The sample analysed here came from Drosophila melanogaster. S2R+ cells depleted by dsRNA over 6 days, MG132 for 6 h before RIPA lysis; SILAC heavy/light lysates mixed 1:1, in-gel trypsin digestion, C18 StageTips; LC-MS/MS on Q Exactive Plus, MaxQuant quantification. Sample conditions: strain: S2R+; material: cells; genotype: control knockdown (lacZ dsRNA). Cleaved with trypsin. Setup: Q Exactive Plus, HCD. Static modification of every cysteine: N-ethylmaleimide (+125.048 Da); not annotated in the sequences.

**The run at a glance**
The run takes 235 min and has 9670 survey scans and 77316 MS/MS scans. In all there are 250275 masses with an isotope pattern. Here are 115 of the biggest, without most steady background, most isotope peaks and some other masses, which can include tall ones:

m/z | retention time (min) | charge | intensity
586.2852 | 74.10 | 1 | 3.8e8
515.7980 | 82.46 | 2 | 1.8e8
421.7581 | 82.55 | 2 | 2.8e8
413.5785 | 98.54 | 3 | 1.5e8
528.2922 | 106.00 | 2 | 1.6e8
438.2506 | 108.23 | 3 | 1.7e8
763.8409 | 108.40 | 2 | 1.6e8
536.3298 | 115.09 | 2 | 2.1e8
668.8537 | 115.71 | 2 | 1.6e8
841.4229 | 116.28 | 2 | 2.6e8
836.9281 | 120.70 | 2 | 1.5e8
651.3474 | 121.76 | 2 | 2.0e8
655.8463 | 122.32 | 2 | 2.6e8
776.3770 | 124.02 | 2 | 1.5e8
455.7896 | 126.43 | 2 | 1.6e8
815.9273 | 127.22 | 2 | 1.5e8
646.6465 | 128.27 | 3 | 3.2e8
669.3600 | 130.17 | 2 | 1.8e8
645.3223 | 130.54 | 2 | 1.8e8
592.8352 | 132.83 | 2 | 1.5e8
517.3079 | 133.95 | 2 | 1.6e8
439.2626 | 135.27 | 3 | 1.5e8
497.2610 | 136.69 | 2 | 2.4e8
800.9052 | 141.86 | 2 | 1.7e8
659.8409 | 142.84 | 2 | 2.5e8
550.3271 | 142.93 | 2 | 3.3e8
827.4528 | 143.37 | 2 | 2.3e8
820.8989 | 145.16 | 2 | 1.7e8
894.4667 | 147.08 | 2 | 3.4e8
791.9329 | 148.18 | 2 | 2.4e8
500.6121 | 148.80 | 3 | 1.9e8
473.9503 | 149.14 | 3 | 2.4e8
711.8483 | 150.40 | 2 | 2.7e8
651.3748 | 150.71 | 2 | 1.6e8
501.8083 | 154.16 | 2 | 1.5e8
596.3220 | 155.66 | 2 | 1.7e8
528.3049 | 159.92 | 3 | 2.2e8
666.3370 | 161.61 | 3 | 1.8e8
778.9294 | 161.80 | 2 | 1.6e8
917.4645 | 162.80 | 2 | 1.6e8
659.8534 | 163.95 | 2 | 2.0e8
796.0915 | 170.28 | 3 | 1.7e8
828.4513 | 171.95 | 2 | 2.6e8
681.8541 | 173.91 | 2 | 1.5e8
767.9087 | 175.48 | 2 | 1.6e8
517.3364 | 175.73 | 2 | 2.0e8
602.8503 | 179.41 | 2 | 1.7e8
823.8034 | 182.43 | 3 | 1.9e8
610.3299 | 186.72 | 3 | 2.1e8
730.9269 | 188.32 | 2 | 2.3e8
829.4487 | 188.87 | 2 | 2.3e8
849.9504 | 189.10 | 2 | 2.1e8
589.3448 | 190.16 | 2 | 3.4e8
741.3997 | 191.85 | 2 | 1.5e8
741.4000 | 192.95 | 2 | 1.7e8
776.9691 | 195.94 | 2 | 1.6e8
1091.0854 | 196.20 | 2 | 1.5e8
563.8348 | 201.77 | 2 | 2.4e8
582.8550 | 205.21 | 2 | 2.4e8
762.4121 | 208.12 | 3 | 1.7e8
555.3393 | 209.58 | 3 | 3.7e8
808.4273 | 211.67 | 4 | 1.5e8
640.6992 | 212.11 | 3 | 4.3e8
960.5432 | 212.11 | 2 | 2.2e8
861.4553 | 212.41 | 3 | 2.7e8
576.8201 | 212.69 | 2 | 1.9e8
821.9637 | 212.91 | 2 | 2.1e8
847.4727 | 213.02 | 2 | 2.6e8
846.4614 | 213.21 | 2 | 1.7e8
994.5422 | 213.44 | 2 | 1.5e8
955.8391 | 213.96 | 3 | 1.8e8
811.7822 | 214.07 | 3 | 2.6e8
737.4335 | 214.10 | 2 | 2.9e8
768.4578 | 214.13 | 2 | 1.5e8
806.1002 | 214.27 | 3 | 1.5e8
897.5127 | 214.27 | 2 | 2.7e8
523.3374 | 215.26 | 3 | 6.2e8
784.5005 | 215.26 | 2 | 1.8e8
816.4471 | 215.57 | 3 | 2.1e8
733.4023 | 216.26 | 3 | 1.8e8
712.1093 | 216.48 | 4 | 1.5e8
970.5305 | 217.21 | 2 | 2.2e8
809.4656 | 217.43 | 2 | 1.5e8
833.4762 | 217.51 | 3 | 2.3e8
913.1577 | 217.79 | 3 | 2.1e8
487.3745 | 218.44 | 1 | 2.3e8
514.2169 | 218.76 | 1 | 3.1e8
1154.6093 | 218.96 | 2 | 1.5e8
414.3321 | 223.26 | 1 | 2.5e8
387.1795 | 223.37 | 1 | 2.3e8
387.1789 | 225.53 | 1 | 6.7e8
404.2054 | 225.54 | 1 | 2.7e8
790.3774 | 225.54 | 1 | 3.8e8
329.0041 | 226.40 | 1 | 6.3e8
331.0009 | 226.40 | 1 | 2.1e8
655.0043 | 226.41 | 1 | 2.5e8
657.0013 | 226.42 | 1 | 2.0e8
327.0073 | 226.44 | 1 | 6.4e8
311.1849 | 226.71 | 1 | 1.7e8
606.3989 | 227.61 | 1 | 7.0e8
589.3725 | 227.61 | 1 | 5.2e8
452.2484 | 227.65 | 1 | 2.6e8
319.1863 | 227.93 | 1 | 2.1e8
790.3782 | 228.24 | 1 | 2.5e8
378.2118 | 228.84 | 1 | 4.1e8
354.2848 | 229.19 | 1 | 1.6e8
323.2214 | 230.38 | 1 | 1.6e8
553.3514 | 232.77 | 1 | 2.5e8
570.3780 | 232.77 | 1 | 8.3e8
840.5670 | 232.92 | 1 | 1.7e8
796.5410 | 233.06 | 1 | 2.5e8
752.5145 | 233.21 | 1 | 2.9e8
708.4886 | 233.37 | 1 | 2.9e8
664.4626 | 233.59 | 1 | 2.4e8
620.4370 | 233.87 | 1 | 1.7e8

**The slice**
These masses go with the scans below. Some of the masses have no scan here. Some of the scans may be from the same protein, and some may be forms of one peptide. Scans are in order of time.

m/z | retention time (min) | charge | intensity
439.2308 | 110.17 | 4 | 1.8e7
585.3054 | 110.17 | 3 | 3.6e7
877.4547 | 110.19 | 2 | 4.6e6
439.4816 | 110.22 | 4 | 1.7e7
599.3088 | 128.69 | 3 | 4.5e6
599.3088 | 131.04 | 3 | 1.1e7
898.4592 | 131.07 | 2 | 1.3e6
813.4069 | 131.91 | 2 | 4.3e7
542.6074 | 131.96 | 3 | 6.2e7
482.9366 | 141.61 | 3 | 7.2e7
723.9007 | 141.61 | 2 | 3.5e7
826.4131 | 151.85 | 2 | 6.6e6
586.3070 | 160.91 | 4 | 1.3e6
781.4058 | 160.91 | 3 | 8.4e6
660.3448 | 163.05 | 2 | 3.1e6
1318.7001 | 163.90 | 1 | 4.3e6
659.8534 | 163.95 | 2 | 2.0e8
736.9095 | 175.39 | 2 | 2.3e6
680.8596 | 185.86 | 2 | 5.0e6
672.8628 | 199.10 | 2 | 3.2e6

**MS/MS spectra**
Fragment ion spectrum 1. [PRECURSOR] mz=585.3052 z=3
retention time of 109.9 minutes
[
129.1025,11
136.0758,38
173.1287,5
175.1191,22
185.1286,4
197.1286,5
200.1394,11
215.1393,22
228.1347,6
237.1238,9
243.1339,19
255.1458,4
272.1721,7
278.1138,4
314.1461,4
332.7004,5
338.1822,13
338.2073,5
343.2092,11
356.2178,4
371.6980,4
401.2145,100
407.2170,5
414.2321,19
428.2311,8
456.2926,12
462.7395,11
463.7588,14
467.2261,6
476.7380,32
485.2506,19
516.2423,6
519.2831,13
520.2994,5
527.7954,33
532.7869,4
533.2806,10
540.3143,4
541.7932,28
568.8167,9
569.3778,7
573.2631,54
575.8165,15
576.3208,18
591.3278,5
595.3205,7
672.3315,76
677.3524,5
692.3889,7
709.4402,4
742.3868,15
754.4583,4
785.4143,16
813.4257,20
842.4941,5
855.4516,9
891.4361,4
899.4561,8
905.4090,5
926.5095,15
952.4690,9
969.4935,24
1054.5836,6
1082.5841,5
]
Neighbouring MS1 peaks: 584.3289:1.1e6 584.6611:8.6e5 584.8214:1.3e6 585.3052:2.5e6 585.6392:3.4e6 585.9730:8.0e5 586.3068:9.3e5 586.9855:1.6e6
Fragment annotation:
- 175.1191: y1 +R
- 401.2145: y3 +PE
- 516.2423: y4 +D
- 573.2631: y5 +G
- 672.3315: y6 +V
- 785.4143: y7 +I
- 899.4561: y8 +N
- 692.3889: b5
- 855.4516: b6 +Y
- 428.2311: b6^2
- 969.4935: b7 +N
- 485.2506: b7^2
- 1082.5841: b8 +I
- 541.7932: b8^2
- 591.3278: b9^2 +V
- 677.3524: b11^2 +GD
- 338.1822: b5-NH3^2
- 952.4690: b7-NH3
- 476.7380: b7-NH3^2
- 532.7869: b8-H2O^2
- 533.2806: b8-NH3^2
- 1054.5836: a8
- 200.1394: internal NI-CO
- 228.1347: internal NI
- 278.1138: internal YN
- 136.0758: imm(Y)
Best candidate: KRFPYYNIVGDPER
Confidence: secure, 99%
Alternative assignments: none in contention
From: Hypoxia up-regulated protein 1 (Grp170, O46067)
Looks chimeric with: IAQNLPSGQSGQLIAPR [z=3] - b2 185.1286, y2 272.1721, y3 343.2092, y4 456.2926, b5 540.3143, y5 569.3778, y7 754.4583

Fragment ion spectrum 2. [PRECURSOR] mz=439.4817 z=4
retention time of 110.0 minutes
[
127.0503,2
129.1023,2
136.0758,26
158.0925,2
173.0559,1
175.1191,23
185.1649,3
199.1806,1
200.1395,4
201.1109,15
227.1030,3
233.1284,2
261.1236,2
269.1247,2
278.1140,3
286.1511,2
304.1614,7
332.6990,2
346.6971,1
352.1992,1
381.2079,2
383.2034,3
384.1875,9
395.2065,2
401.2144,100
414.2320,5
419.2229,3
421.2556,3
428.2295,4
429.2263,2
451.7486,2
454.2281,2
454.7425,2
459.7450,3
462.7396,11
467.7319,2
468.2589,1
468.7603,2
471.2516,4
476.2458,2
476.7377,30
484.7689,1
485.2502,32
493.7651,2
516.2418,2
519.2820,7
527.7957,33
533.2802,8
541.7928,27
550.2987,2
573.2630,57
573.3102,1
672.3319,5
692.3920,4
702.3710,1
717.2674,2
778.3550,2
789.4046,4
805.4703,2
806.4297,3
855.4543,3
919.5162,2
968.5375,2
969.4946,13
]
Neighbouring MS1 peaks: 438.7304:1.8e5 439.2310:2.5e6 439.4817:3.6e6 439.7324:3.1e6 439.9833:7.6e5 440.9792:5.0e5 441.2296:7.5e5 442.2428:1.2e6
Fragment annotation:
- 175.1191: y1 +R
- 304.1614: y2 +E
- 401.2144: y3 +P
- 201.1109: y3^2
- 516.2418: y4 +D
- 573.2630: y5 +G
- 672.3319: y6 +V
- 692.3920: b5
- 346.6971: b5^2
- 855.4543: b6 +Y
- 428.2295: b6^2
- 969.4946: b7 +N
- 485.2502: b7^2
- 541.7928: b8^2 +I
- 158.0925: y1-NH3
- 286.1511: y2-H2O
- 383.2034: y3-H2O
- 384.1875: y3-NH3
- 419.2229: b6-H2O^2
- 476.2458: b7-H2O^2
- 476.7377: b7-NH3^2
- 533.2802: b8-NH3^2
- 173.0559: internal GD
- 227.1030: internal PE
- 233.1284: internal PY-CO
- 261.1236: internal PY
- 278.1140: internal YN
- 136.0758: imm(Y)
Best candidate: KRFPYYNIVGDPER picked at isotope +1
Confidence: secure, 99%
Alternative assignments: none in contention
From: Hypoxia up-regulated protein 1 (Grp170, O46067)

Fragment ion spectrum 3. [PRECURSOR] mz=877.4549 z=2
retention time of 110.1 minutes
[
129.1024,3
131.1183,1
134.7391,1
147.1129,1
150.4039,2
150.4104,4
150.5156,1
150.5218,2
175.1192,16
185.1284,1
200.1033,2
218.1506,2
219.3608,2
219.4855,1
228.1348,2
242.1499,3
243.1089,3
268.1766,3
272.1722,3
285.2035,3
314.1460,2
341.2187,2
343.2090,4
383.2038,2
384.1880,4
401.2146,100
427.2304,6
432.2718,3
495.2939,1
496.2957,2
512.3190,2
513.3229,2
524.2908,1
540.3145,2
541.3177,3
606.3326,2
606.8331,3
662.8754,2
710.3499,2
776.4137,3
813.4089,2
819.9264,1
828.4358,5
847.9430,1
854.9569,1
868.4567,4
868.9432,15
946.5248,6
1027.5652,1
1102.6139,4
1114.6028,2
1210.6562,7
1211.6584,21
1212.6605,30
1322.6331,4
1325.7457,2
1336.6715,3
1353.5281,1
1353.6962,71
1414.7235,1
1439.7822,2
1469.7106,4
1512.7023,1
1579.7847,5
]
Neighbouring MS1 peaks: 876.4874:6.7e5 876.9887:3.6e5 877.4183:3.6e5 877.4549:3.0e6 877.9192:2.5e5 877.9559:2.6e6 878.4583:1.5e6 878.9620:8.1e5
Fragment annotation:
- 175.1192: y1 +R
- 401.2146: y3 +PE
- 1322.6331: y11
- 1469.7106: y12 +F
- 813.4089: y13^2 +R
- 285.2035: b2 +KR
- 432.2718: b3 +F
- 1353.6962: b11
- 1579.7847: b13 +PE
- 383.2038: y3-H2O
- 384.1880: y3-NH3
- 268.1766: b2-NH3
- 1336.6715: b11-NH3
- 868.4567: precursor-H2O^2
- 868.9432: precursor-NH3^2
- 228.1348: internal NI
Best candidate: KRFPYYNIVGDPER
Confidence: probable, 90%
Alternative assignments: none in contention
From: Hypoxia up-regulated protein 1 (Grp170, O46067)

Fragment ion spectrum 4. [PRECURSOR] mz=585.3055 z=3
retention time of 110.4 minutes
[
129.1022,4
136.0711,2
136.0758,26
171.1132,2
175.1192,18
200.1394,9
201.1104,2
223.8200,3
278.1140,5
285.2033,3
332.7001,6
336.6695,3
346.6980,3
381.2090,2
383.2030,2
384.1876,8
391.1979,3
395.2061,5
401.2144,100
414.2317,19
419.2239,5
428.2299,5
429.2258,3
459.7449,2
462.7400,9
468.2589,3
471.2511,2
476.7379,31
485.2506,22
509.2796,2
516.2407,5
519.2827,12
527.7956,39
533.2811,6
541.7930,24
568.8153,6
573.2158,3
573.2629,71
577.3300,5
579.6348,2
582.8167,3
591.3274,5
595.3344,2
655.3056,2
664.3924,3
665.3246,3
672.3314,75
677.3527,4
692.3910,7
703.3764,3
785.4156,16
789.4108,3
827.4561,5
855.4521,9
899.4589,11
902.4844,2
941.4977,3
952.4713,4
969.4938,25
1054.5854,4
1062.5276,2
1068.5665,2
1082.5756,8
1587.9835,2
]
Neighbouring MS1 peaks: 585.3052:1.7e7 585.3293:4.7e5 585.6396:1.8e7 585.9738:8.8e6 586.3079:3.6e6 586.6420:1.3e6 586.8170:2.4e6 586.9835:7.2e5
The same neutral mass as scan 3, in a different charge state and at about the same time. Recurring here: that scan's b2, y1 and y3.
Fragment annotation:
- 175.1192: y1 +R
- 401.2144: y3 +PE
- 201.1104: y3^2
- 516.2407: y4 +D
- 573.2629: y5 +G
- 672.3314: y6 +V
- 336.6695: y6^2
- 785.4156: y7 +I
- 899.4589: y8 +N
- 1062.5276: y9 +Y
- 285.2033: b2 +KR
- 692.3910: b5 +FPY
- 346.6980: b5^2
- 855.4521: b6 +Y
- 428.2299: b6^2
- 969.4938: b7 +N
- 485.2506: b7^2
- 1082.5756: b8 +I
- 541.7930: b8^2
- 591.3274: b9^2 +V
- 677.3527: b11^2 +GD
- 383.2030: y3-H2O
- 384.1876: y3-NH3
- 655.3056: y6-NH3
- 419.2239: b6-H2O^2
- 952.4713: b7-NH3
- 476.7379: b7-NH3^2
- 533.2811: b8-NH3^2
- 582.8167: b9-NH3^2
- 664.3924: a5
- 827.4561: a6
- 941.4977: a7
- 1054.5854: a8
- 579.6348: precursor-NH3^3
- 278.1140: internal YN
- 391.1979: internal YNI
- 136.0758: imm(Y)
Best candidate: KRFPYYNIVGDPER
Confidence: secure, 99%
Alternative assignments: none in contention
From: Hypoxia up-regulated protein 1 (Grp170, O46067)

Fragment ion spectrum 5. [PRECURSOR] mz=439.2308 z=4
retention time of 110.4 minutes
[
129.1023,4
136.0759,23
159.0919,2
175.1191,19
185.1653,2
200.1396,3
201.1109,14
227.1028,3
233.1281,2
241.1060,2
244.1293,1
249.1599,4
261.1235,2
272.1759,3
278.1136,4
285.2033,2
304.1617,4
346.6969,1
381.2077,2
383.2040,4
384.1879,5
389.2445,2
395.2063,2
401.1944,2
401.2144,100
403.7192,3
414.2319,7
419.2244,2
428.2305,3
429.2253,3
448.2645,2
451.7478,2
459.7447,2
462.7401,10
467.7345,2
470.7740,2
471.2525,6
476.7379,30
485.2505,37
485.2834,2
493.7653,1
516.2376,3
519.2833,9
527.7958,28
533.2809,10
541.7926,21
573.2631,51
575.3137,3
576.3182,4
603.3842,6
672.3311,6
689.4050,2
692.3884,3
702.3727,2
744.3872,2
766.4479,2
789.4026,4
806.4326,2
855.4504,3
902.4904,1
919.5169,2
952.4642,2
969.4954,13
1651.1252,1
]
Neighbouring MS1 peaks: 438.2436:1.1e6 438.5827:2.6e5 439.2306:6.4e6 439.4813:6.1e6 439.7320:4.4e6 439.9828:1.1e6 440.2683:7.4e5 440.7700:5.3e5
The same neutral mass as scan 1, in a different charge state. The peaks in common include that scan's b7, b7^2, b8^2, y1, y3, y4, y5 and y6.
Fragment annotation:
- 175.1191: y1 +R
- 304.1617: y2 +E
- 401.2144: y3 +P
- 201.1109: y3^2
- 516.2376: y4 +D
- 573.2631: y5 +G
- 672.3311: y6 +V
- 285.2033: b2 +KR
- 692.3884: b5 +FPY
- 346.6969: b5^2
- 855.4504: b6 +Y
- 428.2305: b6^2
- 969.4954: b7 +N
- 485.2505: b7^2
- 541.7926: b8^2 +I
- 383.2040: y3-H2O
- 384.1879: y3-NH3
- 419.2244: b6-H2O^2
- 952.4642: b7-NH3
- 476.7379: b7-NH3^2
- 533.2809: b8-NH3^2
- 227.1028: internal PE
- 233.1281: internal PY-CO
- 261.1235: internal PY
- 278.1136: internal YN
- 136.0759: imm(Y)
Best candidate: KRFPYYNIVGDPER
Confidence: secure, 99%
Alternative assignments: none in contention
From: Hypoxia up-regulated protein 1 (Grp170, O46067)

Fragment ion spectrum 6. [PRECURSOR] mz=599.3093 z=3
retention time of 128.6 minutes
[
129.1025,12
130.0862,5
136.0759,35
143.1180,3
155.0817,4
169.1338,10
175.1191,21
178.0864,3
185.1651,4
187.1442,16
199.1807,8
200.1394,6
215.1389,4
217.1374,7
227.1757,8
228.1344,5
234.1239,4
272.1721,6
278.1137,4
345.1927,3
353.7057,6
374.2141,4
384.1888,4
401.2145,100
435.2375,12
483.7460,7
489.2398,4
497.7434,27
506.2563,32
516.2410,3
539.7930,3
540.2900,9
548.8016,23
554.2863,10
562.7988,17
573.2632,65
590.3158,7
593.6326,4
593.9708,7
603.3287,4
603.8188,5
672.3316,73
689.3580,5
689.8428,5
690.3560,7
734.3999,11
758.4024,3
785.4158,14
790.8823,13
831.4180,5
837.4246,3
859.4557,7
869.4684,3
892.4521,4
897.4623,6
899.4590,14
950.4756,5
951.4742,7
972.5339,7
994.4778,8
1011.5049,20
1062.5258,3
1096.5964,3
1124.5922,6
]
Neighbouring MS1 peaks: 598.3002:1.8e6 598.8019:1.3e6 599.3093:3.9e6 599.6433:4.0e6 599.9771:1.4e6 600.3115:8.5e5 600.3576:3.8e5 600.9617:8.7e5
Fragment annotation: no ion series assigned
Best candidate: unidentified

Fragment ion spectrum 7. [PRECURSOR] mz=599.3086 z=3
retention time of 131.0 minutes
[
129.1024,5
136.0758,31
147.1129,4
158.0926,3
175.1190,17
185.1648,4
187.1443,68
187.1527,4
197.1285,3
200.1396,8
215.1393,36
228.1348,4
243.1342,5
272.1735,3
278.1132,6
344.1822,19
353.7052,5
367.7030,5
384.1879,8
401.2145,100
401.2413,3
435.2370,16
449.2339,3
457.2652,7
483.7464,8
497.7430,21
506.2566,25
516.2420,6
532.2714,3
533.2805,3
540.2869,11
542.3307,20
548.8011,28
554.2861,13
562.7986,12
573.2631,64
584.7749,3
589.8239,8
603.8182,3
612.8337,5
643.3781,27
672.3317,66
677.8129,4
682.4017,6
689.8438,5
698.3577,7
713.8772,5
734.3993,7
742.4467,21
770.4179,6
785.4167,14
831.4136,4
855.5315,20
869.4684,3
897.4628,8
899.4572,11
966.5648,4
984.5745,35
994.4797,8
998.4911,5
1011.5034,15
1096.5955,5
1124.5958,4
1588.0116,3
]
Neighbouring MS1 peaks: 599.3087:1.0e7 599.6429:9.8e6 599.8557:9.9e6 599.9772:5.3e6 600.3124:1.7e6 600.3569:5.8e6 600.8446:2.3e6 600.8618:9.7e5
Fragment annotation:
- 175.1190: y1 +R
- 401.2145: y3 +PE
- 516.2420: y4 +D
- 573.2631: y5 +G
- 672.3317: y6 +V
- 785.4167: y7 +I
- 899.4572: y8 +N
- 734.3993: b5
- 367.7030: b5^2
- 897.4628: b6 +Y
- 449.2339: b6^2
- 1011.5034: b7 +N
- 506.2566: b7^2
- 1124.5958: b8 +I
- 562.7986: b8^2
- 698.3577: b11^2 +VGD
- 158.0926: y1-NH3
- 384.1879: y3-NH3
- 994.4797: b7-NH3
- 497.7430: b7-NH3^2
- 554.2861: b8-NH3^2
- 603.8182: b9-NH3^2
- 689.8438: b11-NH3^2
- 869.4684: a6
- 1096.5955: a8
- 200.1396: internal NI-CO
- 228.1348: internal NI
- 278.1132: internal YN
- 136.0758: imm(Y)
Best candidate: [Acetyl]-KRFPYYNIVGDPER
Confidence: outside chance, 25%
Alternative assignments: none of these (favoured, 75%)
From: Hypoxia up-regulated protein 1 (Grp170, O46067), if the peptide is right

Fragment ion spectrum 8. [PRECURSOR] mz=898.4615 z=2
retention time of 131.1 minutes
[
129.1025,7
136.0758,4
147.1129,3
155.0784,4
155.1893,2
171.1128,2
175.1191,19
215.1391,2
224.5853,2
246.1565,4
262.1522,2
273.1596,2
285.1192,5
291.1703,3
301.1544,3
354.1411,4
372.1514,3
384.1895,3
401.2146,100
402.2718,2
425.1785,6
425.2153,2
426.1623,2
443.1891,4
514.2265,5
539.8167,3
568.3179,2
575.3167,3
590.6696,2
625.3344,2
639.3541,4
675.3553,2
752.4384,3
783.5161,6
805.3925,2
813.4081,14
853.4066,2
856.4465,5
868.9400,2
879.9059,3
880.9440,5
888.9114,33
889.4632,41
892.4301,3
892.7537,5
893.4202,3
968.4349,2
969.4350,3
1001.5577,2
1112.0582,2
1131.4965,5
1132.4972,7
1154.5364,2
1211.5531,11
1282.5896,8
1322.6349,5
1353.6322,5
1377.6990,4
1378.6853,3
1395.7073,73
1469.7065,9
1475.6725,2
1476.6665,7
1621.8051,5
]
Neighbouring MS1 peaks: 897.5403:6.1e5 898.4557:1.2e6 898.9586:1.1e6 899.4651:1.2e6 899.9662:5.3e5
Fragment annotation:
- 175.1191: y1 +R
- 401.2146: y3 +PE
- 1322.6349: y11
- 1469.7065: y12 +F
- 813.4081: y13^2 +R
- 171.1128: b1 +[Acetyl]-K
- 1395.7073: b11
- 1621.8051: b13 +PE
- 384.1895: y3-NH3
- 1377.6990: b11-H2O
- 1378.6853: b11-NH3
- 889.4632: precursor-H2O^2
- 136.0758: imm(Y)
Best candidate: [Acetyl]-KRFPYYNIVGDPER
Confidence: outside chance, 35%
Alternative assignments: none of these (favoured, 65%)
From: Hypoxia up-regulated protein 1 (Grp170, O46067), if the peptide is right

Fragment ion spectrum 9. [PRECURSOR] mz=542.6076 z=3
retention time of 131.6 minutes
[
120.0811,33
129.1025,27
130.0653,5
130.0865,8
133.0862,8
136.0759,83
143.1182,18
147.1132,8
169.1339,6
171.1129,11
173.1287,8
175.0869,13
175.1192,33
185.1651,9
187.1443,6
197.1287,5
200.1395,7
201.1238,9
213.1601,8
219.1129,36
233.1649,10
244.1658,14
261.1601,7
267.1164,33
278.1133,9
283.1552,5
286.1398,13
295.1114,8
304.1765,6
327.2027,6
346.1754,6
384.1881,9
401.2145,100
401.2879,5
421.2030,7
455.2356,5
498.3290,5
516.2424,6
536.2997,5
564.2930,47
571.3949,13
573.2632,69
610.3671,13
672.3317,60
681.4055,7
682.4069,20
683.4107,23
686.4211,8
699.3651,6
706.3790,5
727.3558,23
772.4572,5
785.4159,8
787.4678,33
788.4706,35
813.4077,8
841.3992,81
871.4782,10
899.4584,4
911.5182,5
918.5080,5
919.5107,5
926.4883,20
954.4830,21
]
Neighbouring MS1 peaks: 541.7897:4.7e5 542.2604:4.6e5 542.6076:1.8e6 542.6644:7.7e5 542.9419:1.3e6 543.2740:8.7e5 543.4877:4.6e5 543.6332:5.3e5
Against scan 1, the neutral mass is about 128.09 Da lighter. The peaks in common include scan 1's y1, y3, y4, y5, y6, y7 and y8. Shifted by that mass, divided by the ion's charge: that scan's b5 to 564.2930 (b4 here), b6 to 727.3558 (b5 here), b7 to 841.3992 (b6 here), b7^2 to 421.2030 (b6^2 here), b8 to 954.4830 (b7 here).
Fragment annotation:
- 175.1192: y1 +R
- 401.2145: y3 +PE
- 516.2424: y4 +D
- 573.2632: y5 +G
- 672.3317: y6 +V
- 785.4159: y7 +I
- 899.4584: y8 +N
- 304.1765: b2 +RF
- 564.2930: b4 +PY
- 727.3558: b5 +Y
- 841.3992: b6 +N
- 421.2030: b6^2
- 954.4830: b7 +I
- 384.1881: y3-NH3
- 536.2997: a4
- 699.3651: a5
- 926.4883: a7
- 813.4077: precursor^2
- 185.1651: internal IV-CO
- 213.1601: internal IV
- 278.1133: internal YN
- 327.2027: internal NIV
- 120.0811: imm(F)
- 136.0759: imm(Y)
Best candidate: RFPYYNIVGDPER
Confidence: secure, 99%
Alternative assignments: none in contention
From: Hypoxia up-regulated protein 1 (Grp170, O46067)

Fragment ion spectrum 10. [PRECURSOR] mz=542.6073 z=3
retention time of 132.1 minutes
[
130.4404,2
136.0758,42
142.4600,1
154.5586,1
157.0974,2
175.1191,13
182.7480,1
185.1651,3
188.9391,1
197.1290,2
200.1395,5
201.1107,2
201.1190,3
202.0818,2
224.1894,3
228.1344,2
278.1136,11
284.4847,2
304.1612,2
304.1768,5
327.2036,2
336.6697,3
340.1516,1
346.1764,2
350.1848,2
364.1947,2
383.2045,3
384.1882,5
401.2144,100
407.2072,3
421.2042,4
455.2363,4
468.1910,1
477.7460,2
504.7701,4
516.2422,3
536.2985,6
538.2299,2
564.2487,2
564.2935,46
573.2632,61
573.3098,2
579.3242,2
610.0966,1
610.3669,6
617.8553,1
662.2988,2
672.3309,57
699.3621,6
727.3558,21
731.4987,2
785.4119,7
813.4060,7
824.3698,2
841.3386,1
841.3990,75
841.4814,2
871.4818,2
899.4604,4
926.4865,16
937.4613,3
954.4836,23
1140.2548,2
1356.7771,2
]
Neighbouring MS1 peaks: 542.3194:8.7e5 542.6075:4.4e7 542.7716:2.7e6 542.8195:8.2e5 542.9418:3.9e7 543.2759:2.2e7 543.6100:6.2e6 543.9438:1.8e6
The same precursor as scan 9 and at about the same time. The peaks in common include that scan's b7, y1, y3, y4, y5, y6, y7 and y8.
Fragment annotation:
- 175.1191: y1 +R
- 304.1612: y2 +E
- 401.2144: y3 +P
- 201.1107: y3^2
- 516.2422: y4 +D
- 573.2632: y5 +G
- 672.3309: y6 +V
- 336.6697: y6^2
- 785.4119: y7 +I
- 899.4604: y8 +N
- 304.1768: b2 +RF
- 201.1190: b3^2 +P
- 564.2935: b4 +Y
- 727.3558: b5 +Y
- 841.3990: b6 +N
- 421.2042: b6^2
- 954.4836: b7 +I
- 477.7460: b7^2
- 383.2045: y3-H2O
- 384.1882: y3-NH3
- 824.3698: b6-NH3
- 937.4613: b7-NH3
- 536.2985: a4
- 699.3621: a5
- 926.4865: a7
- 813.4060: precursor^2
- 157.0974: internal VG
- 200.1395: internal NI-CO
- 228.1344: internal NI
- 278.1136: internal YN
- 327.2036: internal NIV
- 538.2299: internal PYYN
- 136.0758: imm(Y)
Best candidate: RFPYYNIVGDPER
Confidence: secure, 99%
Alternative assignments: none in contention
From: Hypoxia up-regulated protein 1 (Grp170, O46067)

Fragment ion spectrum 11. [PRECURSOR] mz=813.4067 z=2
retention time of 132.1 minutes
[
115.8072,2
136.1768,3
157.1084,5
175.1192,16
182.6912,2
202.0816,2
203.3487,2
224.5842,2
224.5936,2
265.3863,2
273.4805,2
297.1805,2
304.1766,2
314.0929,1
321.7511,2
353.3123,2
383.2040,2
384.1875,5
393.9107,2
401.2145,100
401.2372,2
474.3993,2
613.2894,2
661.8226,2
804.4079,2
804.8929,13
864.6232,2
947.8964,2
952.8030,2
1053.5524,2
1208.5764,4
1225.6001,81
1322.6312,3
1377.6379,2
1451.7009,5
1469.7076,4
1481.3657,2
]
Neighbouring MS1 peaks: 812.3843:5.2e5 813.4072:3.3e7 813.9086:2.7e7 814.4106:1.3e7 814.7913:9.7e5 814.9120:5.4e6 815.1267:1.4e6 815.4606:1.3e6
Same neutral mass as scan 10, in a different charge state and at about the same time. Shared peaks include that scan's b2, y1 and y3.
Fragment annotation:
- 175.1192: y1 +R
- 401.2145: y3 +PE
- 1469.7076: y12
- 304.1766: b2 +RF
- 1053.5524: b8
- 1225.6001: b10 +GD
- 1451.7009: b12 +PE
- 157.1084: y1-H2O
- 383.2040: y3-H2O
- 384.1875: y3-NH3
- 1208.5764: b10-NH3
- 804.4079: precursor-H2O^2
- 804.8929: precursor-NH3^2
Best candidate: RFPYYNIVGDPER
Confidence: probable, 85%
Alternative assignments: RFYPYNIVGDPER (outside chance, 15%)
The peaks leave doubt about the order of one residue pair.
From: Hypoxia up-regulated protein 1 (Grp170, O46067)

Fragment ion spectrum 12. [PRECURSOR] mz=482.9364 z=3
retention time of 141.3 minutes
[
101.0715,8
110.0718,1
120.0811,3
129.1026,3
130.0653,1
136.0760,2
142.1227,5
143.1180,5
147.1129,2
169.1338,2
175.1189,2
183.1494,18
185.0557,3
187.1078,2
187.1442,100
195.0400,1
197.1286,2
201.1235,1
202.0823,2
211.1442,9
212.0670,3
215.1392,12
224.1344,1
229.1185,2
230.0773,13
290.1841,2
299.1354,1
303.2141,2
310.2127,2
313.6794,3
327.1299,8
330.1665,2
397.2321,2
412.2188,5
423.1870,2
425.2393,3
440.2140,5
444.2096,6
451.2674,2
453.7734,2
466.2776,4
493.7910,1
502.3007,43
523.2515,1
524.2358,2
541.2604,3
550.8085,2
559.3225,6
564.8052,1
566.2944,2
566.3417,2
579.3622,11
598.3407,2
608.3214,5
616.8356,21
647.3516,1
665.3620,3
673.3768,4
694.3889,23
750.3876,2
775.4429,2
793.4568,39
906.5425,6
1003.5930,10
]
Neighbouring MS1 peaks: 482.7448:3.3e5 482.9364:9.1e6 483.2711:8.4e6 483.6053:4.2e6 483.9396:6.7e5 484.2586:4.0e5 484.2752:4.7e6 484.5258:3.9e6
Fragment annotation:
- 147.1129: y1 +K
- 303.2141: y2 +R
- 466.2776: y3 +Y
- 579.3622: y4 +L
- 290.1841: y4^2
- 694.3889: y5 +D
- 793.4568: y6 +V
- 397.2321: y6^2
- 906.5425: y7 +I
- 453.7734: y7^2
- 1003.5930: y8 +P
- 502.3007: y8^2
- 559.3225: y9^2 +N
- 616.8356: y10^2 +D
- 673.3768: y11^2 +I
- 215.1392: b2 +TI
- 330.1665: b3 +D
- 444.2096: b4 +N
- 541.2604: b5 +P
- 129.1026: y1-H2O
- 775.4429: y6-H2O
- 493.7910: y8-NH3^2
- 550.8085: y9-NH3^2
- 608.3214: y10-NH3^2
- 197.1286: b2-H2O
- 523.2515: b5-H2O
- 524.2358: b5-NH3
- 187.1442: a2
- 183.1494: internal PI-CO
- 201.1235: internal ID-CO
- 202.0823: internal DN-CO
- 211.1442: internal PI
- 229.1185: internal ID
- 230.0773: internal DN
- 310.2127: internal PIV
- 327.1299: internal DNP
- 425.2393: internal PIVD
- 440.2140: internal IDNP
- 136.0760: imm(Y)
Best candidate: TIDNPIVDLYRK
Confidence: secure, 99%
Alternative assignments: none in contention
From: Hypoxia up-regulated protein 1 (Grp170, O46067)

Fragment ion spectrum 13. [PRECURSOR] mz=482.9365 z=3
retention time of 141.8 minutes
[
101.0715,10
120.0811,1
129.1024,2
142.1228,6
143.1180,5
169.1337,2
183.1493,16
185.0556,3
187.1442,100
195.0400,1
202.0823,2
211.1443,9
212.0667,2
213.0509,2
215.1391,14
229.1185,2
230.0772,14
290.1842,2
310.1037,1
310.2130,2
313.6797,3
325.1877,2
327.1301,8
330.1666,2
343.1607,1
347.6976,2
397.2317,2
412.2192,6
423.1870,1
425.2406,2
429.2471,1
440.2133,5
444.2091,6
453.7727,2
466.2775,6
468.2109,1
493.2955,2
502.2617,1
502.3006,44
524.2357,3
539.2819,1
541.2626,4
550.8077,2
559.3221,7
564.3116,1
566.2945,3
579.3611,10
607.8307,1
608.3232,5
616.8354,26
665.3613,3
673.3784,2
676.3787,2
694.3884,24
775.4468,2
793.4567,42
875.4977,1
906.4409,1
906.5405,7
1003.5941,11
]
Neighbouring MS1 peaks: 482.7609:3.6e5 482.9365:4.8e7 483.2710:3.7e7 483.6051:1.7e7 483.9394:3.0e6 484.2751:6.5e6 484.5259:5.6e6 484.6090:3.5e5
Same precursor as scan 12 and at about the same time. Shared peaks include scan 12's y6^2, y7, y7^2, y8, y8^2, y9^2, y10^2 and y11^2.
Fragment annotation:
- 466.2775: y3 +YRK
- 579.3611: y4 +L
- 290.1842: y4^2
- 694.3884: y5 +D
- 347.6976: y5^2
- 793.4567: y6 +V
- 397.2317: y6^2
- 906.5405: y7 +I
- 453.7727: y7^2
- 1003.5941: y8 +P
- 502.3006: y8^2
- 559.3221: y9^2 +N
- 616.8354: y10^2 +D
- 673.3784: y11^2 +I
- 215.1391: b2 +TI
- 330.1666: b3 +D
- 444.2091: b4 +N
- 541.2626: b5 +P
- 129.1024: y1-H2O
- 676.3787: y5-H2O
- 775.4468: y6-H2O
- 493.2955: y8-H2O^2
- 550.8077: y9-NH3^2
- 607.8307: y10-H2O^2
- 608.3232: y10-NH3^2
- 524.2357: b5-NH3
- 187.1442: a2
- 183.1493: internal PI-CO
- 202.0823: internal DN-CO
- 211.1443: internal PI
- 229.1185: internal ID
- 230.0772: internal DN
- 310.2130: internal PIV
- 325.1877: internal NPI
- 327.1301: internal DNP
- 343.1607: internal IDN
- 425.2406: internal PIVD
- 440.2133: internal IDNP
Best candidate: TIDNPIVDLYRK
Confidence: secure, 99%
Alternative assignments: none in contention
From: Hypoxia up-regulated protein 1 (Grp170, O46067)

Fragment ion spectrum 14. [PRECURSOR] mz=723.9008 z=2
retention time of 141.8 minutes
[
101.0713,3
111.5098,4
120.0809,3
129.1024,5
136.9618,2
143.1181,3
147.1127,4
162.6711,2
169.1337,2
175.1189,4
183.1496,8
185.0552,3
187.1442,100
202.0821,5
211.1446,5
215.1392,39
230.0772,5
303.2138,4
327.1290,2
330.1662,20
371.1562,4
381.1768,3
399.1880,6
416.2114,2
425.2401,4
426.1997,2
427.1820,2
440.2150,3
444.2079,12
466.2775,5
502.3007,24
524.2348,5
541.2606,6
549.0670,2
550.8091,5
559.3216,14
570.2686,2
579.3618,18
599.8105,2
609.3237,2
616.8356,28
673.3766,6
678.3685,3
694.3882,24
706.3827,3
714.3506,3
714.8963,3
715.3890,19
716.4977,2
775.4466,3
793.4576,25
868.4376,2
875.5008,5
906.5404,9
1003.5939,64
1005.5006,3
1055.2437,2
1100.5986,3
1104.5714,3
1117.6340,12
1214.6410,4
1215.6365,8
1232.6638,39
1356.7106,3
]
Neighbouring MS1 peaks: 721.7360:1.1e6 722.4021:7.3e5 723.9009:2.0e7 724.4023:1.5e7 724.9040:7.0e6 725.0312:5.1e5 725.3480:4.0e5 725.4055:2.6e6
The same neutral mass as scan 12, at another charge and at about the same time. Shared peaks include scan 12's y5, y6, y7, y8, y8^2, y9^2, y10^2 and y11^2.
Fragment annotation:
- 147.1127: y1 +K
- 303.2138: y2 +R
- 466.2775: y3 +Y
- 579.3618: y4 +L
- 694.3882: y5 +D
- 793.4576: y6 +V
- 906.5404: y7 +I
- 1003.5939: y8 +P
- 502.3007: y8^2
- 1117.6340: y9 +N
- 559.3216: y9^2
- 1232.6638: y10 +D
- 616.8356: y10^2
- 673.3766: y11^2 +I
- 215.1392: b2 +TI
- 330.1662: b3 +D
- 444.2079: b4 +N
- 541.2606: b5 +P
- 868.4376: b8 +IVD
- 129.1024: y1-H2O
- 775.4466: y6-H2O
- 550.8091: y9-NH3^2
- 1215.6365: y10-NH3
- 426.1997: b4-H2O
- 427.1820: b4-NH3
- 524.2348: b5-NH3
- 187.1442: a2
- 416.2114: a4
- 714.8963: precursor-H2O^2
- 715.3890: precursor-NH3^2
- 183.1496: internal PI-CO
- 202.0821: internal DN-CO
- 211.1446: internal PI
- 230.0772: internal DN
- 327.1290: internal DNP
- 425.2401: internal PIVD
- 440.2150: internal IDNP
Best candidate: TIDNPIVDLYRK
Confidence: secure, 99%
Alternative assignments: none in contention
From: Hypoxia up-regulated protein 1 (Grp170, O46067)

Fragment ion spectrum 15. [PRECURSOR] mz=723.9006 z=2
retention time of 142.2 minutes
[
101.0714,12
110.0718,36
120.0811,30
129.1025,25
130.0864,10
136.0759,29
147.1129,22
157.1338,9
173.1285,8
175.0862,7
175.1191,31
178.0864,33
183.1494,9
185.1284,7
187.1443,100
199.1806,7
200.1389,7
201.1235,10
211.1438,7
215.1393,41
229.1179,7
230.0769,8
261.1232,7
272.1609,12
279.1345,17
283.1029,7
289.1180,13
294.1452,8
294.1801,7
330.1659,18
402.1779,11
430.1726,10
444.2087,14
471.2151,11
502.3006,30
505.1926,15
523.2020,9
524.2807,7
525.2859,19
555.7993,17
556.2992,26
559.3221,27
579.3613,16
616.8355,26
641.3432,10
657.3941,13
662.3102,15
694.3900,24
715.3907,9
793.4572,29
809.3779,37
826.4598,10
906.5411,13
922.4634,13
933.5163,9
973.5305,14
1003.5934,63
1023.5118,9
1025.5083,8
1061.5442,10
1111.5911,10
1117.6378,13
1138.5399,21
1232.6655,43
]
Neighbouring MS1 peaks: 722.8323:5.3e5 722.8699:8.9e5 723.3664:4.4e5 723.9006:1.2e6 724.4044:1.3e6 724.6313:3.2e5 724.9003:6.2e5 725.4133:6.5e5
The same precursor as scan 14 and at about the same time. Shared peaks include scan 14's y6, y7, y8, y8^2, y9, y9^2, y10 and y10^2.
Fragment annotation:
- 147.1129: y1 +K
- 579.3613: y4 +LYR
- 694.3900: y5 +D
- 793.4572: y6 +V
- 906.5411: y7 +I
- 1003.5934: y8 +P
- 502.3006: y8^2
- 1117.6378: y9 +N
- 559.3221: y9^2
- 1232.6655: y10 +D
- 616.8355: y10^2
- 215.1393: b2 +TI
- 330.1659: b3 +D
- 444.2087: b4 +N
- 129.1025: y1-H2O
- 130.0864: y1-NH3
- 187.1443: a2
- 715.3907: precursor-NH3^2
- 183.1494: internal PI-CO
- 201.1235: internal ID-CO
- 211.1438: internal PI
- 229.1179: internal ID
- 230.0769: internal DN
- 136.0759: imm(Y)
Best candidate: TIDNPIVDLYRK
Confidence: secure, 99%
Alternative assignments: none in contention
From: Hypoxia up-regulated protein 1 (Grp170, O46067)

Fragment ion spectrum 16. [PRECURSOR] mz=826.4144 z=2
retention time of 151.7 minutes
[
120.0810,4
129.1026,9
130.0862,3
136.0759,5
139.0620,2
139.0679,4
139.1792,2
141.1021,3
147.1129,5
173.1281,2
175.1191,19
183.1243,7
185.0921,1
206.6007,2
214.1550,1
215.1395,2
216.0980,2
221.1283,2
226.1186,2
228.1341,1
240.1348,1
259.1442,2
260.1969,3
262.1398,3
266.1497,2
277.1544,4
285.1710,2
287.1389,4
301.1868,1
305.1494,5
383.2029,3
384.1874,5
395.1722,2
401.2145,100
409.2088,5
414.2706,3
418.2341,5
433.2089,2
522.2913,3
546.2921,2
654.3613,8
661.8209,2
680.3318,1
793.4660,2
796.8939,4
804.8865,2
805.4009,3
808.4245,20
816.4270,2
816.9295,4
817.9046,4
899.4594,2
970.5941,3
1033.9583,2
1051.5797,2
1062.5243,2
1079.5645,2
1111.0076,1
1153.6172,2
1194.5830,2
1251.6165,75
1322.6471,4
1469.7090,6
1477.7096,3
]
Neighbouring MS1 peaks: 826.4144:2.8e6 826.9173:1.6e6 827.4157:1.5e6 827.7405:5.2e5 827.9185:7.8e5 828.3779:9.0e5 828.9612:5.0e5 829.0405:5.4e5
Against scan 9, this peptide measures about 26.01 Da heavier. Shared peaks include that scan's y1, y3 and y8.
Fragment annotation:
- 175.1191: y1 +R
- 401.2145: y3 +PE
- 899.4594: y8
- 1062.5243: y9 +Y
- 1322.6471: y11 +PY
- 661.8209: y11^2
- 1469.7090: y12 +F
- 183.1243: b1 +[Delta:H(2)C(2)]-R
- 1079.5645: b8
- 1251.6165: b10 +GD
- 1477.7096: b12 +PE
- 287.1389: y2-NH3
- 383.2029: y3-H2O
- 384.1874: y3-NH3
- 1051.5797: a8
- 817.9046: precursor-NH3^2
- 228.1341: internal NI
- 120.0810: imm(F)
- 136.0759: imm(Y)
Best candidate: [Delta:H(2)C(2)]-RFPYYNIVGDPER
Confidence: probable, 85%
Alternative assignments: none of these (outside chance, 15%)
From: Hypoxia up-regulated protein 1 (Grp170, O46067)

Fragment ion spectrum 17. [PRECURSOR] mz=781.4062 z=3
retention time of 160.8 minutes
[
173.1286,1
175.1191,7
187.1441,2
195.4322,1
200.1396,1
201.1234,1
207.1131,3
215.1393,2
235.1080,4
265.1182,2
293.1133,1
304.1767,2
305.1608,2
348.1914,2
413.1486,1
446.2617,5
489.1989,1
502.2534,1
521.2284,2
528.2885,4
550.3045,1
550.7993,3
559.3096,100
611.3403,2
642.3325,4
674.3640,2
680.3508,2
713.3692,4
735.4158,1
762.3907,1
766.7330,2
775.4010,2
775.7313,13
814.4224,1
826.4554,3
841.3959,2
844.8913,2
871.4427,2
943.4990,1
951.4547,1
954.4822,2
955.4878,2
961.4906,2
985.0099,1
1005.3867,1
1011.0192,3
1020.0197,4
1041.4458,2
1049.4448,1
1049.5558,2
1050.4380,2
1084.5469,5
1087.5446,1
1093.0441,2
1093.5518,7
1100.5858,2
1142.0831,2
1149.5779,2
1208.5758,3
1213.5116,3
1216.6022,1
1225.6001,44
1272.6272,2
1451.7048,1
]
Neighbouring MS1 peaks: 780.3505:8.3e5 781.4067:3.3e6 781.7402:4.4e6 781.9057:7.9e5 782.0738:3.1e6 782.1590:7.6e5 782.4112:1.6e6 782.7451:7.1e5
Relative to scan 9, the neutral mass is about 716.40 Da heavier. Recurring here: scan 9's b2, b6, b7 and y1.
Fragment annotation:
- 175.1191: y1 +R
- 735.4158: y6
- 446.2617: y7^2 +R
- 559.3096: y9^2 +PE
- 1020.0197: y17^2
- 680.3508: y17^3
- 1093.5518: y18^2 +F
- 304.1767: b2 +RF
- 841.3959: b6
- 954.4822: b7 +I
- 1225.6001: b10 +VGD
- 1451.7048: b12 +PE
- 961.4906: b16^2
- 1011.0192: b17^2 +V
- 1084.5469: b18^2 +F
- 305.1608: y2-NH3
- 1100.5858: y9-NH3
- 550.3045: y9-H2O^2
- 550.7993: y9-NH3^2
- 1272.6272: y11-NH3
- 1208.5758: b10-NH3
- 775.4010: precursor-H2O^3
- 775.7313: precursor-NH3^3
- 173.1286: internal TV-CO
- 201.1234: internal TV
- 955.4878: b7 iso1
Best candidate: RFPYYNIVGDPERNTVVFR
Confidence: secure, 99%
Alternative assignments: none in contention
From: Hypoxia up-regulated protein 1 (Grp170, O46067)

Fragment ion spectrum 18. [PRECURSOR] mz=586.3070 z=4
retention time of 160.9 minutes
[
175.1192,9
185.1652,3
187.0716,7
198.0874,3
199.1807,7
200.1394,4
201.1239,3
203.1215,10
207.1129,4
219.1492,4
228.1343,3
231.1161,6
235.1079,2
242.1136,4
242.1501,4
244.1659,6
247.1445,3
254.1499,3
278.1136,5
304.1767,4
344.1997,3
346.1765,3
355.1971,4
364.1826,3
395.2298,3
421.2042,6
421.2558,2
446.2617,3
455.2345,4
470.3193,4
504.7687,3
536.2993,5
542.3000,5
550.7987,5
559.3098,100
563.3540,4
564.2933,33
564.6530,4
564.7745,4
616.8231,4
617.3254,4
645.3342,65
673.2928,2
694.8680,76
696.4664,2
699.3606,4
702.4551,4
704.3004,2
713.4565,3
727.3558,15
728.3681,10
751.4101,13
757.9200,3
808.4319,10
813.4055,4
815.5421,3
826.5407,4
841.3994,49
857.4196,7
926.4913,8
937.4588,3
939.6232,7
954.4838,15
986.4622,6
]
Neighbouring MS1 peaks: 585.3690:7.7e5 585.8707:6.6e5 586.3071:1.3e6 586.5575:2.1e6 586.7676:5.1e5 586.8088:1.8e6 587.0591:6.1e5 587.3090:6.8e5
Same neutral mass as scan 17, at another charge and at about the same time. The peaks in common include scan 17's b2, b6, b7, y1, y7^2 and y9^2.
Fragment annotation:
- 175.1192: y1 +R
- 421.2558: y3 +VF
- 446.2617: y7^2
- 559.3098: y9^2 +PE
- 616.8231: y10^2 +D
- 645.3342: y11^2 +G
- 694.8680: y12^2 +V
- 751.4101: y13^2 +I
- 808.4319: y14^2 +N
- 304.1767: b2 +RF
- 564.2933: b4 +PY
- 727.3558: b5 +Y
- 364.1826: b5^2
- 841.3994: b6 +N
- 421.2042: b6^2
- 954.4838: b7 +I
- 550.7987: y9-NH3^2
- 937.4588: b7-NH3
- 536.2993: a4
- 699.3606: a5
- 813.4055: a6
- 926.4913: a7
- 200.1394: internal NI-CO
- 201.1239: internal TV
- 219.1492: internal VF-CO
- 228.1343: internal NI
- 247.1445: internal VF
- 278.1136: internal YN
- 617.3254: y10^2 iso1
Best candidate: RFPYYNIVGDPERNTVVFR
Confidence: secure, 99%
Alternative assignments: none in contention
From: Hypoxia up-regulated protein 1 (Grp170, O46067)
Looks chimeric with: MVLIDKLLPK [z=2] - b2 231.1161, y2 244.1659, b3 344.1997, y6 713.4565, y7 826.5407, y8 939.6232

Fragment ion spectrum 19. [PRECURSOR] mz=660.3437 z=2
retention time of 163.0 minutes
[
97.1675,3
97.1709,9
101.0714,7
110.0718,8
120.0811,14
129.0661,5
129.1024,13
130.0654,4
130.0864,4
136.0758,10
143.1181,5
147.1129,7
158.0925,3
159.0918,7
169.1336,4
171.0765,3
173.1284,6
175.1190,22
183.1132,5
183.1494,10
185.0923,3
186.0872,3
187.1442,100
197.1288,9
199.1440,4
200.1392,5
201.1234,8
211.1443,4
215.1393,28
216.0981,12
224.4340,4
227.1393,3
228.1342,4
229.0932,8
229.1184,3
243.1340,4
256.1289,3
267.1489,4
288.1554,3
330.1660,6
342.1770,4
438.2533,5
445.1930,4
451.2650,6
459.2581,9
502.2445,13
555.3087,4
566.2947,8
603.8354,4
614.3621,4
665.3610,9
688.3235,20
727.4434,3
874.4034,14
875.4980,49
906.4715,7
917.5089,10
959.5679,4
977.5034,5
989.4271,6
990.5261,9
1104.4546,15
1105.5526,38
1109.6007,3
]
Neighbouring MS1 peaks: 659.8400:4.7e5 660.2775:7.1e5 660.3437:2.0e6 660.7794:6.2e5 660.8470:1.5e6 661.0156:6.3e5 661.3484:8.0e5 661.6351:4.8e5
Compared with scan 15, the neutral mass is about 127.11 Da lighter. Shared peaks include scan 15's b2 and b3. Shifted by that mass: that scan's y9 to 990.5261 (y8 here), y10 to 1105.5526 (y9 here).
Fragment annotation:
- 175.1190: y1 +R
- 451.2650: y3 +LY
- 566.2947: y4 +D
- 665.3610: y5 +V
- 875.4980: y7 +PI
- 438.2533: y7^2
- 990.5261: y8 +N[Deamidated]
- 1105.5526: y9 +D
- 215.1393: b2 +TI
- 330.1660: b3 +D
- 445.1930: b4 +N[Deamidated]
- 158.0925: y1-NH3
- 197.1288: b2-H2O
- 187.1442: a2
- 183.1494: internal PI-CO
- 201.1234: internal ID-CO
- 211.1443: internal PI
- 229.1184: internal ID
- 136.0758: imm(Y)
Best candidate: TIDN[Deamidated]PIVDLYR
Confidence: secure, 99%
Alternative assignments: none in contention
From: Hypoxia up-regulated protein 1 (Grp170, O46067)

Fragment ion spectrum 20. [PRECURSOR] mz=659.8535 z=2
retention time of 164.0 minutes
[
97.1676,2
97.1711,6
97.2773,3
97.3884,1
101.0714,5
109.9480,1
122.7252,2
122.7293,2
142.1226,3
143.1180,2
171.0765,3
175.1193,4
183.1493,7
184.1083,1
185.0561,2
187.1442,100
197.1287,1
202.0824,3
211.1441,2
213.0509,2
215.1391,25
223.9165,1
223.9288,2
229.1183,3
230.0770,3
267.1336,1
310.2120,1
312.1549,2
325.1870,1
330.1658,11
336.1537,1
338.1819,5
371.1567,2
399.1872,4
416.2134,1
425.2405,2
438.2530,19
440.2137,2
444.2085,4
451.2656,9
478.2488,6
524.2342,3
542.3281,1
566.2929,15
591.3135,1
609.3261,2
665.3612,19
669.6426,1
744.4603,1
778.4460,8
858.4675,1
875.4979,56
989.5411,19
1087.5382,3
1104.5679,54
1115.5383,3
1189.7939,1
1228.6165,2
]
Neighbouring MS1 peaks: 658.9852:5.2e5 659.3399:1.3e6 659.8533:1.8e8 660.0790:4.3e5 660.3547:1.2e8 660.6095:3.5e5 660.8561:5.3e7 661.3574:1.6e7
Against scan 19, this peptide measures about 0.98 Da lighter. The peaks in common include that scan's b2, b3, y1, y3, y4, y5, y7 and y7^2. Moved by the same mass: that scan's b4 to 444.2085, y8 to 989.5411, y9 to 1104.5679.
Fragment annotation:
- 175.1193: y1 +R
- 338.1819: y2 +Y
- 451.2656: y3 +L
- 566.2929: y4 +D
- 665.3612: y5 +V
- 778.4460: y6 +I
- 875.4979: y7 +P
- 438.2530: y7^2
- 989.5411: y8 +N
- 1104.5679: y9 +D
- 609.3261: y10^2 +I
- 215.1391: b2 +TI
- 330.1658: b3 +D
- 444.2085: b4 +N
- 858.4675: y7-NH3
- 1087.5382: y9-NH3
- 197.1287: b2-H2O
- 312.1549: b3-H2O
- 524.2342: b5-NH3
- 187.1442: a2
- 416.2134: a4
- 183.1493: internal PI-CO
- 202.0824: internal DN-CO
- 211.1441: internal PI
- 229.1183: internal ID
- 230.0770: internal DN
- 310.2120: internal PIV
- 325.1870: internal NPI
- 425.2405: internal PIVD
- 440.2137: internal IDNP
Best candidate: TIDNPIVDLYR
Confidence: secure, 99%
Alternative assignments: none in contention
From: Hypoxia up-regulated protein 1 (Grp170, O46067)

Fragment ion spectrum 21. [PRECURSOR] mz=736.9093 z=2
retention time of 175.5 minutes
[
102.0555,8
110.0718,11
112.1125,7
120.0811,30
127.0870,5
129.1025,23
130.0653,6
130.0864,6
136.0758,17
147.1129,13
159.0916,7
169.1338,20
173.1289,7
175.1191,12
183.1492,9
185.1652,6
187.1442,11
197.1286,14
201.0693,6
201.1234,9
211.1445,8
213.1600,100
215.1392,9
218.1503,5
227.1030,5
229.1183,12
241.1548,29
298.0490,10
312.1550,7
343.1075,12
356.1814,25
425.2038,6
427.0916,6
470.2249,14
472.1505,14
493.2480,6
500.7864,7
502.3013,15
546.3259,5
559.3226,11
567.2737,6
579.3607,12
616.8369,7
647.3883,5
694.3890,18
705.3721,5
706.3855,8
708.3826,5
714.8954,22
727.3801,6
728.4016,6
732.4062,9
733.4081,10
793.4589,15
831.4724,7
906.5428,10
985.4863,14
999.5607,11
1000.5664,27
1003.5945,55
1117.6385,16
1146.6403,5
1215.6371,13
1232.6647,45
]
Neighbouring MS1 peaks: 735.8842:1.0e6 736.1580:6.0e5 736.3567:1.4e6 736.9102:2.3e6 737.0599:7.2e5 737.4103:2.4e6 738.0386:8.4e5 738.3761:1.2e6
Relative to scan 13, the neutral mass is about 26.02 Da heavier. Shared peaks include scan 13's y4, y5, y6, y7, y8, y8^2, y9^2 and y10^2. Moved by the same mass: that scan's b2 to 241.1548, b3 to 356.1814, b4 to 470.2249, b5 to 567.2737.
Fragment annotation:
- 147.1129: y1 +K
- 579.3607: y4 +LYR
- 694.3890: y5 +D
- 793.4589: y6 +V
- 906.5428: y7 +I
- 1003.5945: y8 +P
- 502.3013: y8^2
- 1117.6385: y9 +N
- 559.3226: y9^2
- 1232.6647: y10 +D
- 616.8369: y10^2
- 241.1548: b2 +[Delta:H(2)C(2)]-TI
- 356.1814: b3 +D
- 470.2249: b4 +N
- 567.2737: b5 +P
- 129.1025: y1-H2O
- 130.0864: y1-NH3
- 1215.6371: y10-NH3
- 213.1600: a2
- 728.4016: precursor-NH3^2
- 183.1492: internal PI-CO
- 201.1234: internal ID-CO
- 211.1445: internal PI
- 229.1183: internal ID
- 136.0758: imm(Y)
Best candidate: [Delta:H(2)C(2)]-TIDNPIVDLYRK
Confidence: favoured, 70%
Alternative assignments: none of these (outside chance, 30%)
From: Hypoxia up-regulated protein 1 (Grp170, O46067), if the peptide is right

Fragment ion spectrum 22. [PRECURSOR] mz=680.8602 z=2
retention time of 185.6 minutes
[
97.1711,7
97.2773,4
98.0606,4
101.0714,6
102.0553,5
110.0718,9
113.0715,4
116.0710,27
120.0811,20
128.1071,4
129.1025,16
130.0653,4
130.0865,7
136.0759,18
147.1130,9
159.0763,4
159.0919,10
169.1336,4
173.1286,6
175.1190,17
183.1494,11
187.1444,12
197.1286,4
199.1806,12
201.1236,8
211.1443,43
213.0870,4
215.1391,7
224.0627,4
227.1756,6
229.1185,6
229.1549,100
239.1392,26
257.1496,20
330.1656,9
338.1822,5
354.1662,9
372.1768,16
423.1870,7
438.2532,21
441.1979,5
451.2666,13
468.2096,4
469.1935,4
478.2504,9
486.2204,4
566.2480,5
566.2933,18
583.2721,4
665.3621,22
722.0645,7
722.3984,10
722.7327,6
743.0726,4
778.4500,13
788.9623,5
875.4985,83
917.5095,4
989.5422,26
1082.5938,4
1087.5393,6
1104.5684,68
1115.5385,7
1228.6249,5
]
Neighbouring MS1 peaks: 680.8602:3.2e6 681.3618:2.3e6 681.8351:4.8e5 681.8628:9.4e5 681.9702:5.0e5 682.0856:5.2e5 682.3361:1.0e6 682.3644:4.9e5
Fragment annotation: no ion series assigned
Best candidate: unassigned

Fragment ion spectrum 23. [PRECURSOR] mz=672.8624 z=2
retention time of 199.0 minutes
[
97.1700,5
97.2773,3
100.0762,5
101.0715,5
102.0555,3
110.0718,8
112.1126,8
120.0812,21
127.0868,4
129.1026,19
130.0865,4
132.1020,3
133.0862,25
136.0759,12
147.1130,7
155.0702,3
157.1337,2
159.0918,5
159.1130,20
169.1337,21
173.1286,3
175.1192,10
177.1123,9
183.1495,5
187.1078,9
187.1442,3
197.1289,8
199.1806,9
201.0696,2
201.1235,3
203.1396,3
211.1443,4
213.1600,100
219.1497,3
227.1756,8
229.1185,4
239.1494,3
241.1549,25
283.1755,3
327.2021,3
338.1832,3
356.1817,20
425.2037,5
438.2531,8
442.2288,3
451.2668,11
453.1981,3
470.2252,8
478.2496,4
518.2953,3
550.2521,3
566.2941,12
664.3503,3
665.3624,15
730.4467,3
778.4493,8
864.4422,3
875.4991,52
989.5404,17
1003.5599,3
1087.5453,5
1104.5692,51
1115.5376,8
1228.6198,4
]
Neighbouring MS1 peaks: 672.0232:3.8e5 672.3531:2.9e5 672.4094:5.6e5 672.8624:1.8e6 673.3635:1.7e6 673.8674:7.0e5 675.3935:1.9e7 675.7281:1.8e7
Fragment annotation:
- 175.1192: y1 +R
- 338.1832: y2 +Y
- 451.2668: y3 +L
- 566.2941: y4 +D
- 665.3624: y5 +V
- 778.4493: y6 +I
- 875.4991: y7 +P
- 438.2531: y7^2
- 989.5404: y8 +N
- 1104.5692: y9 +D
- 241.1549: b2 +[Delta:H(2)C(2)]-TI
- 356.1817: b3 +D
- 470.2252: b4 +N
- 1087.5453: y9-NH3
- 453.1981: b4-NH3
- 550.2521: b5-NH3
- 100.0762: a1
- 213.1600: a2
- 442.2288: a4
- 664.3503: precursor-NH3^2
- 183.1495: internal PI-CO
- 201.1235: internal ID-CO
- 211.1443: internal PI
- 229.1185: internal ID
- 136.0759: imm(Y)
Best candidate: [Delta:H(2)C(2)]-TIDNPIVDLYR
Confidence: uncertain, 40%
Alternative assignments: none of these (uncertain, 60%)
From: Hypoxia up-regulated protein 1 (Grp170, O46067), if the peptide is right

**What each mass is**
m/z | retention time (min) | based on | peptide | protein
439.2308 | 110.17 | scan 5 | KRFPYYNIVGDPER | Grp170
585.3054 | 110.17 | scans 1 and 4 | KRFPYYNIVGDPER | Grp170
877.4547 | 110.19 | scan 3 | KRFPYYNIVGDPER | Grp170
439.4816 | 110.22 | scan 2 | KRFPYYNIVGDPER picked at isotope +1 | Grp170
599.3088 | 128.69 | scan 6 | not assigned | -
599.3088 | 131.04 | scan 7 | [Acetyl]-KRFPYYNIVGDPER (only a guess) | Grp170, if the peptide is right
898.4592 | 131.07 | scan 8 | [Acetyl]-KRFPYYNIVGDPER (only a guess) | Grp170, if the peptide is right
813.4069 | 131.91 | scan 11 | RFPYYNIVGDPER | Grp170
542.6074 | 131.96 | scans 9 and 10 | RFPYYNIVGDPER | Grp170
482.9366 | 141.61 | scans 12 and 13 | TIDNPIVDLYRK | Grp170
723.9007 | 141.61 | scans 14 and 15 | TIDNPIVDLYRK | Grp170
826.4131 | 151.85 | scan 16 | [Delta:H(2)C(2)]-RFPYYNIVGDPER | Grp170
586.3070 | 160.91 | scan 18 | RFPYYNIVGDPERNTVVFR | Grp170
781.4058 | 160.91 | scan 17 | RFPYYNIVGDPERNTVVFR | Grp170
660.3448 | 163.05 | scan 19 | TIDN[Deamidated]PIVDLYR | Grp170
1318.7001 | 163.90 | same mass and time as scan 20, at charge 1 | TIDNPIVDLYR | Grp170
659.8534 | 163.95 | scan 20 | TIDNPIVDLYR | Grp170
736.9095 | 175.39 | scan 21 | [Delta:H(2)C(2)]-TIDNPIVDLYRK (uncertain) | Grp170, if the peptide is right
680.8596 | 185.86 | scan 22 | not assigned | -
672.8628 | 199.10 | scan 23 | [Delta:H(2)C(2)]-TIDNPIVDLYR (only a guess) | Grp170, if the peptide is right

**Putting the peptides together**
- Scans 1, 2, 3, 4, 5, 9, 10, 11, 12, 13, 14, 15, 16, 17, 18, 19 and 20: 5 peptides of Hypoxia up-regulated protein 1 (Grp170, O46067). These scans cover residues 94-124 of its 923 residues. Scans 7, 8, 21 and 23 may belong here too.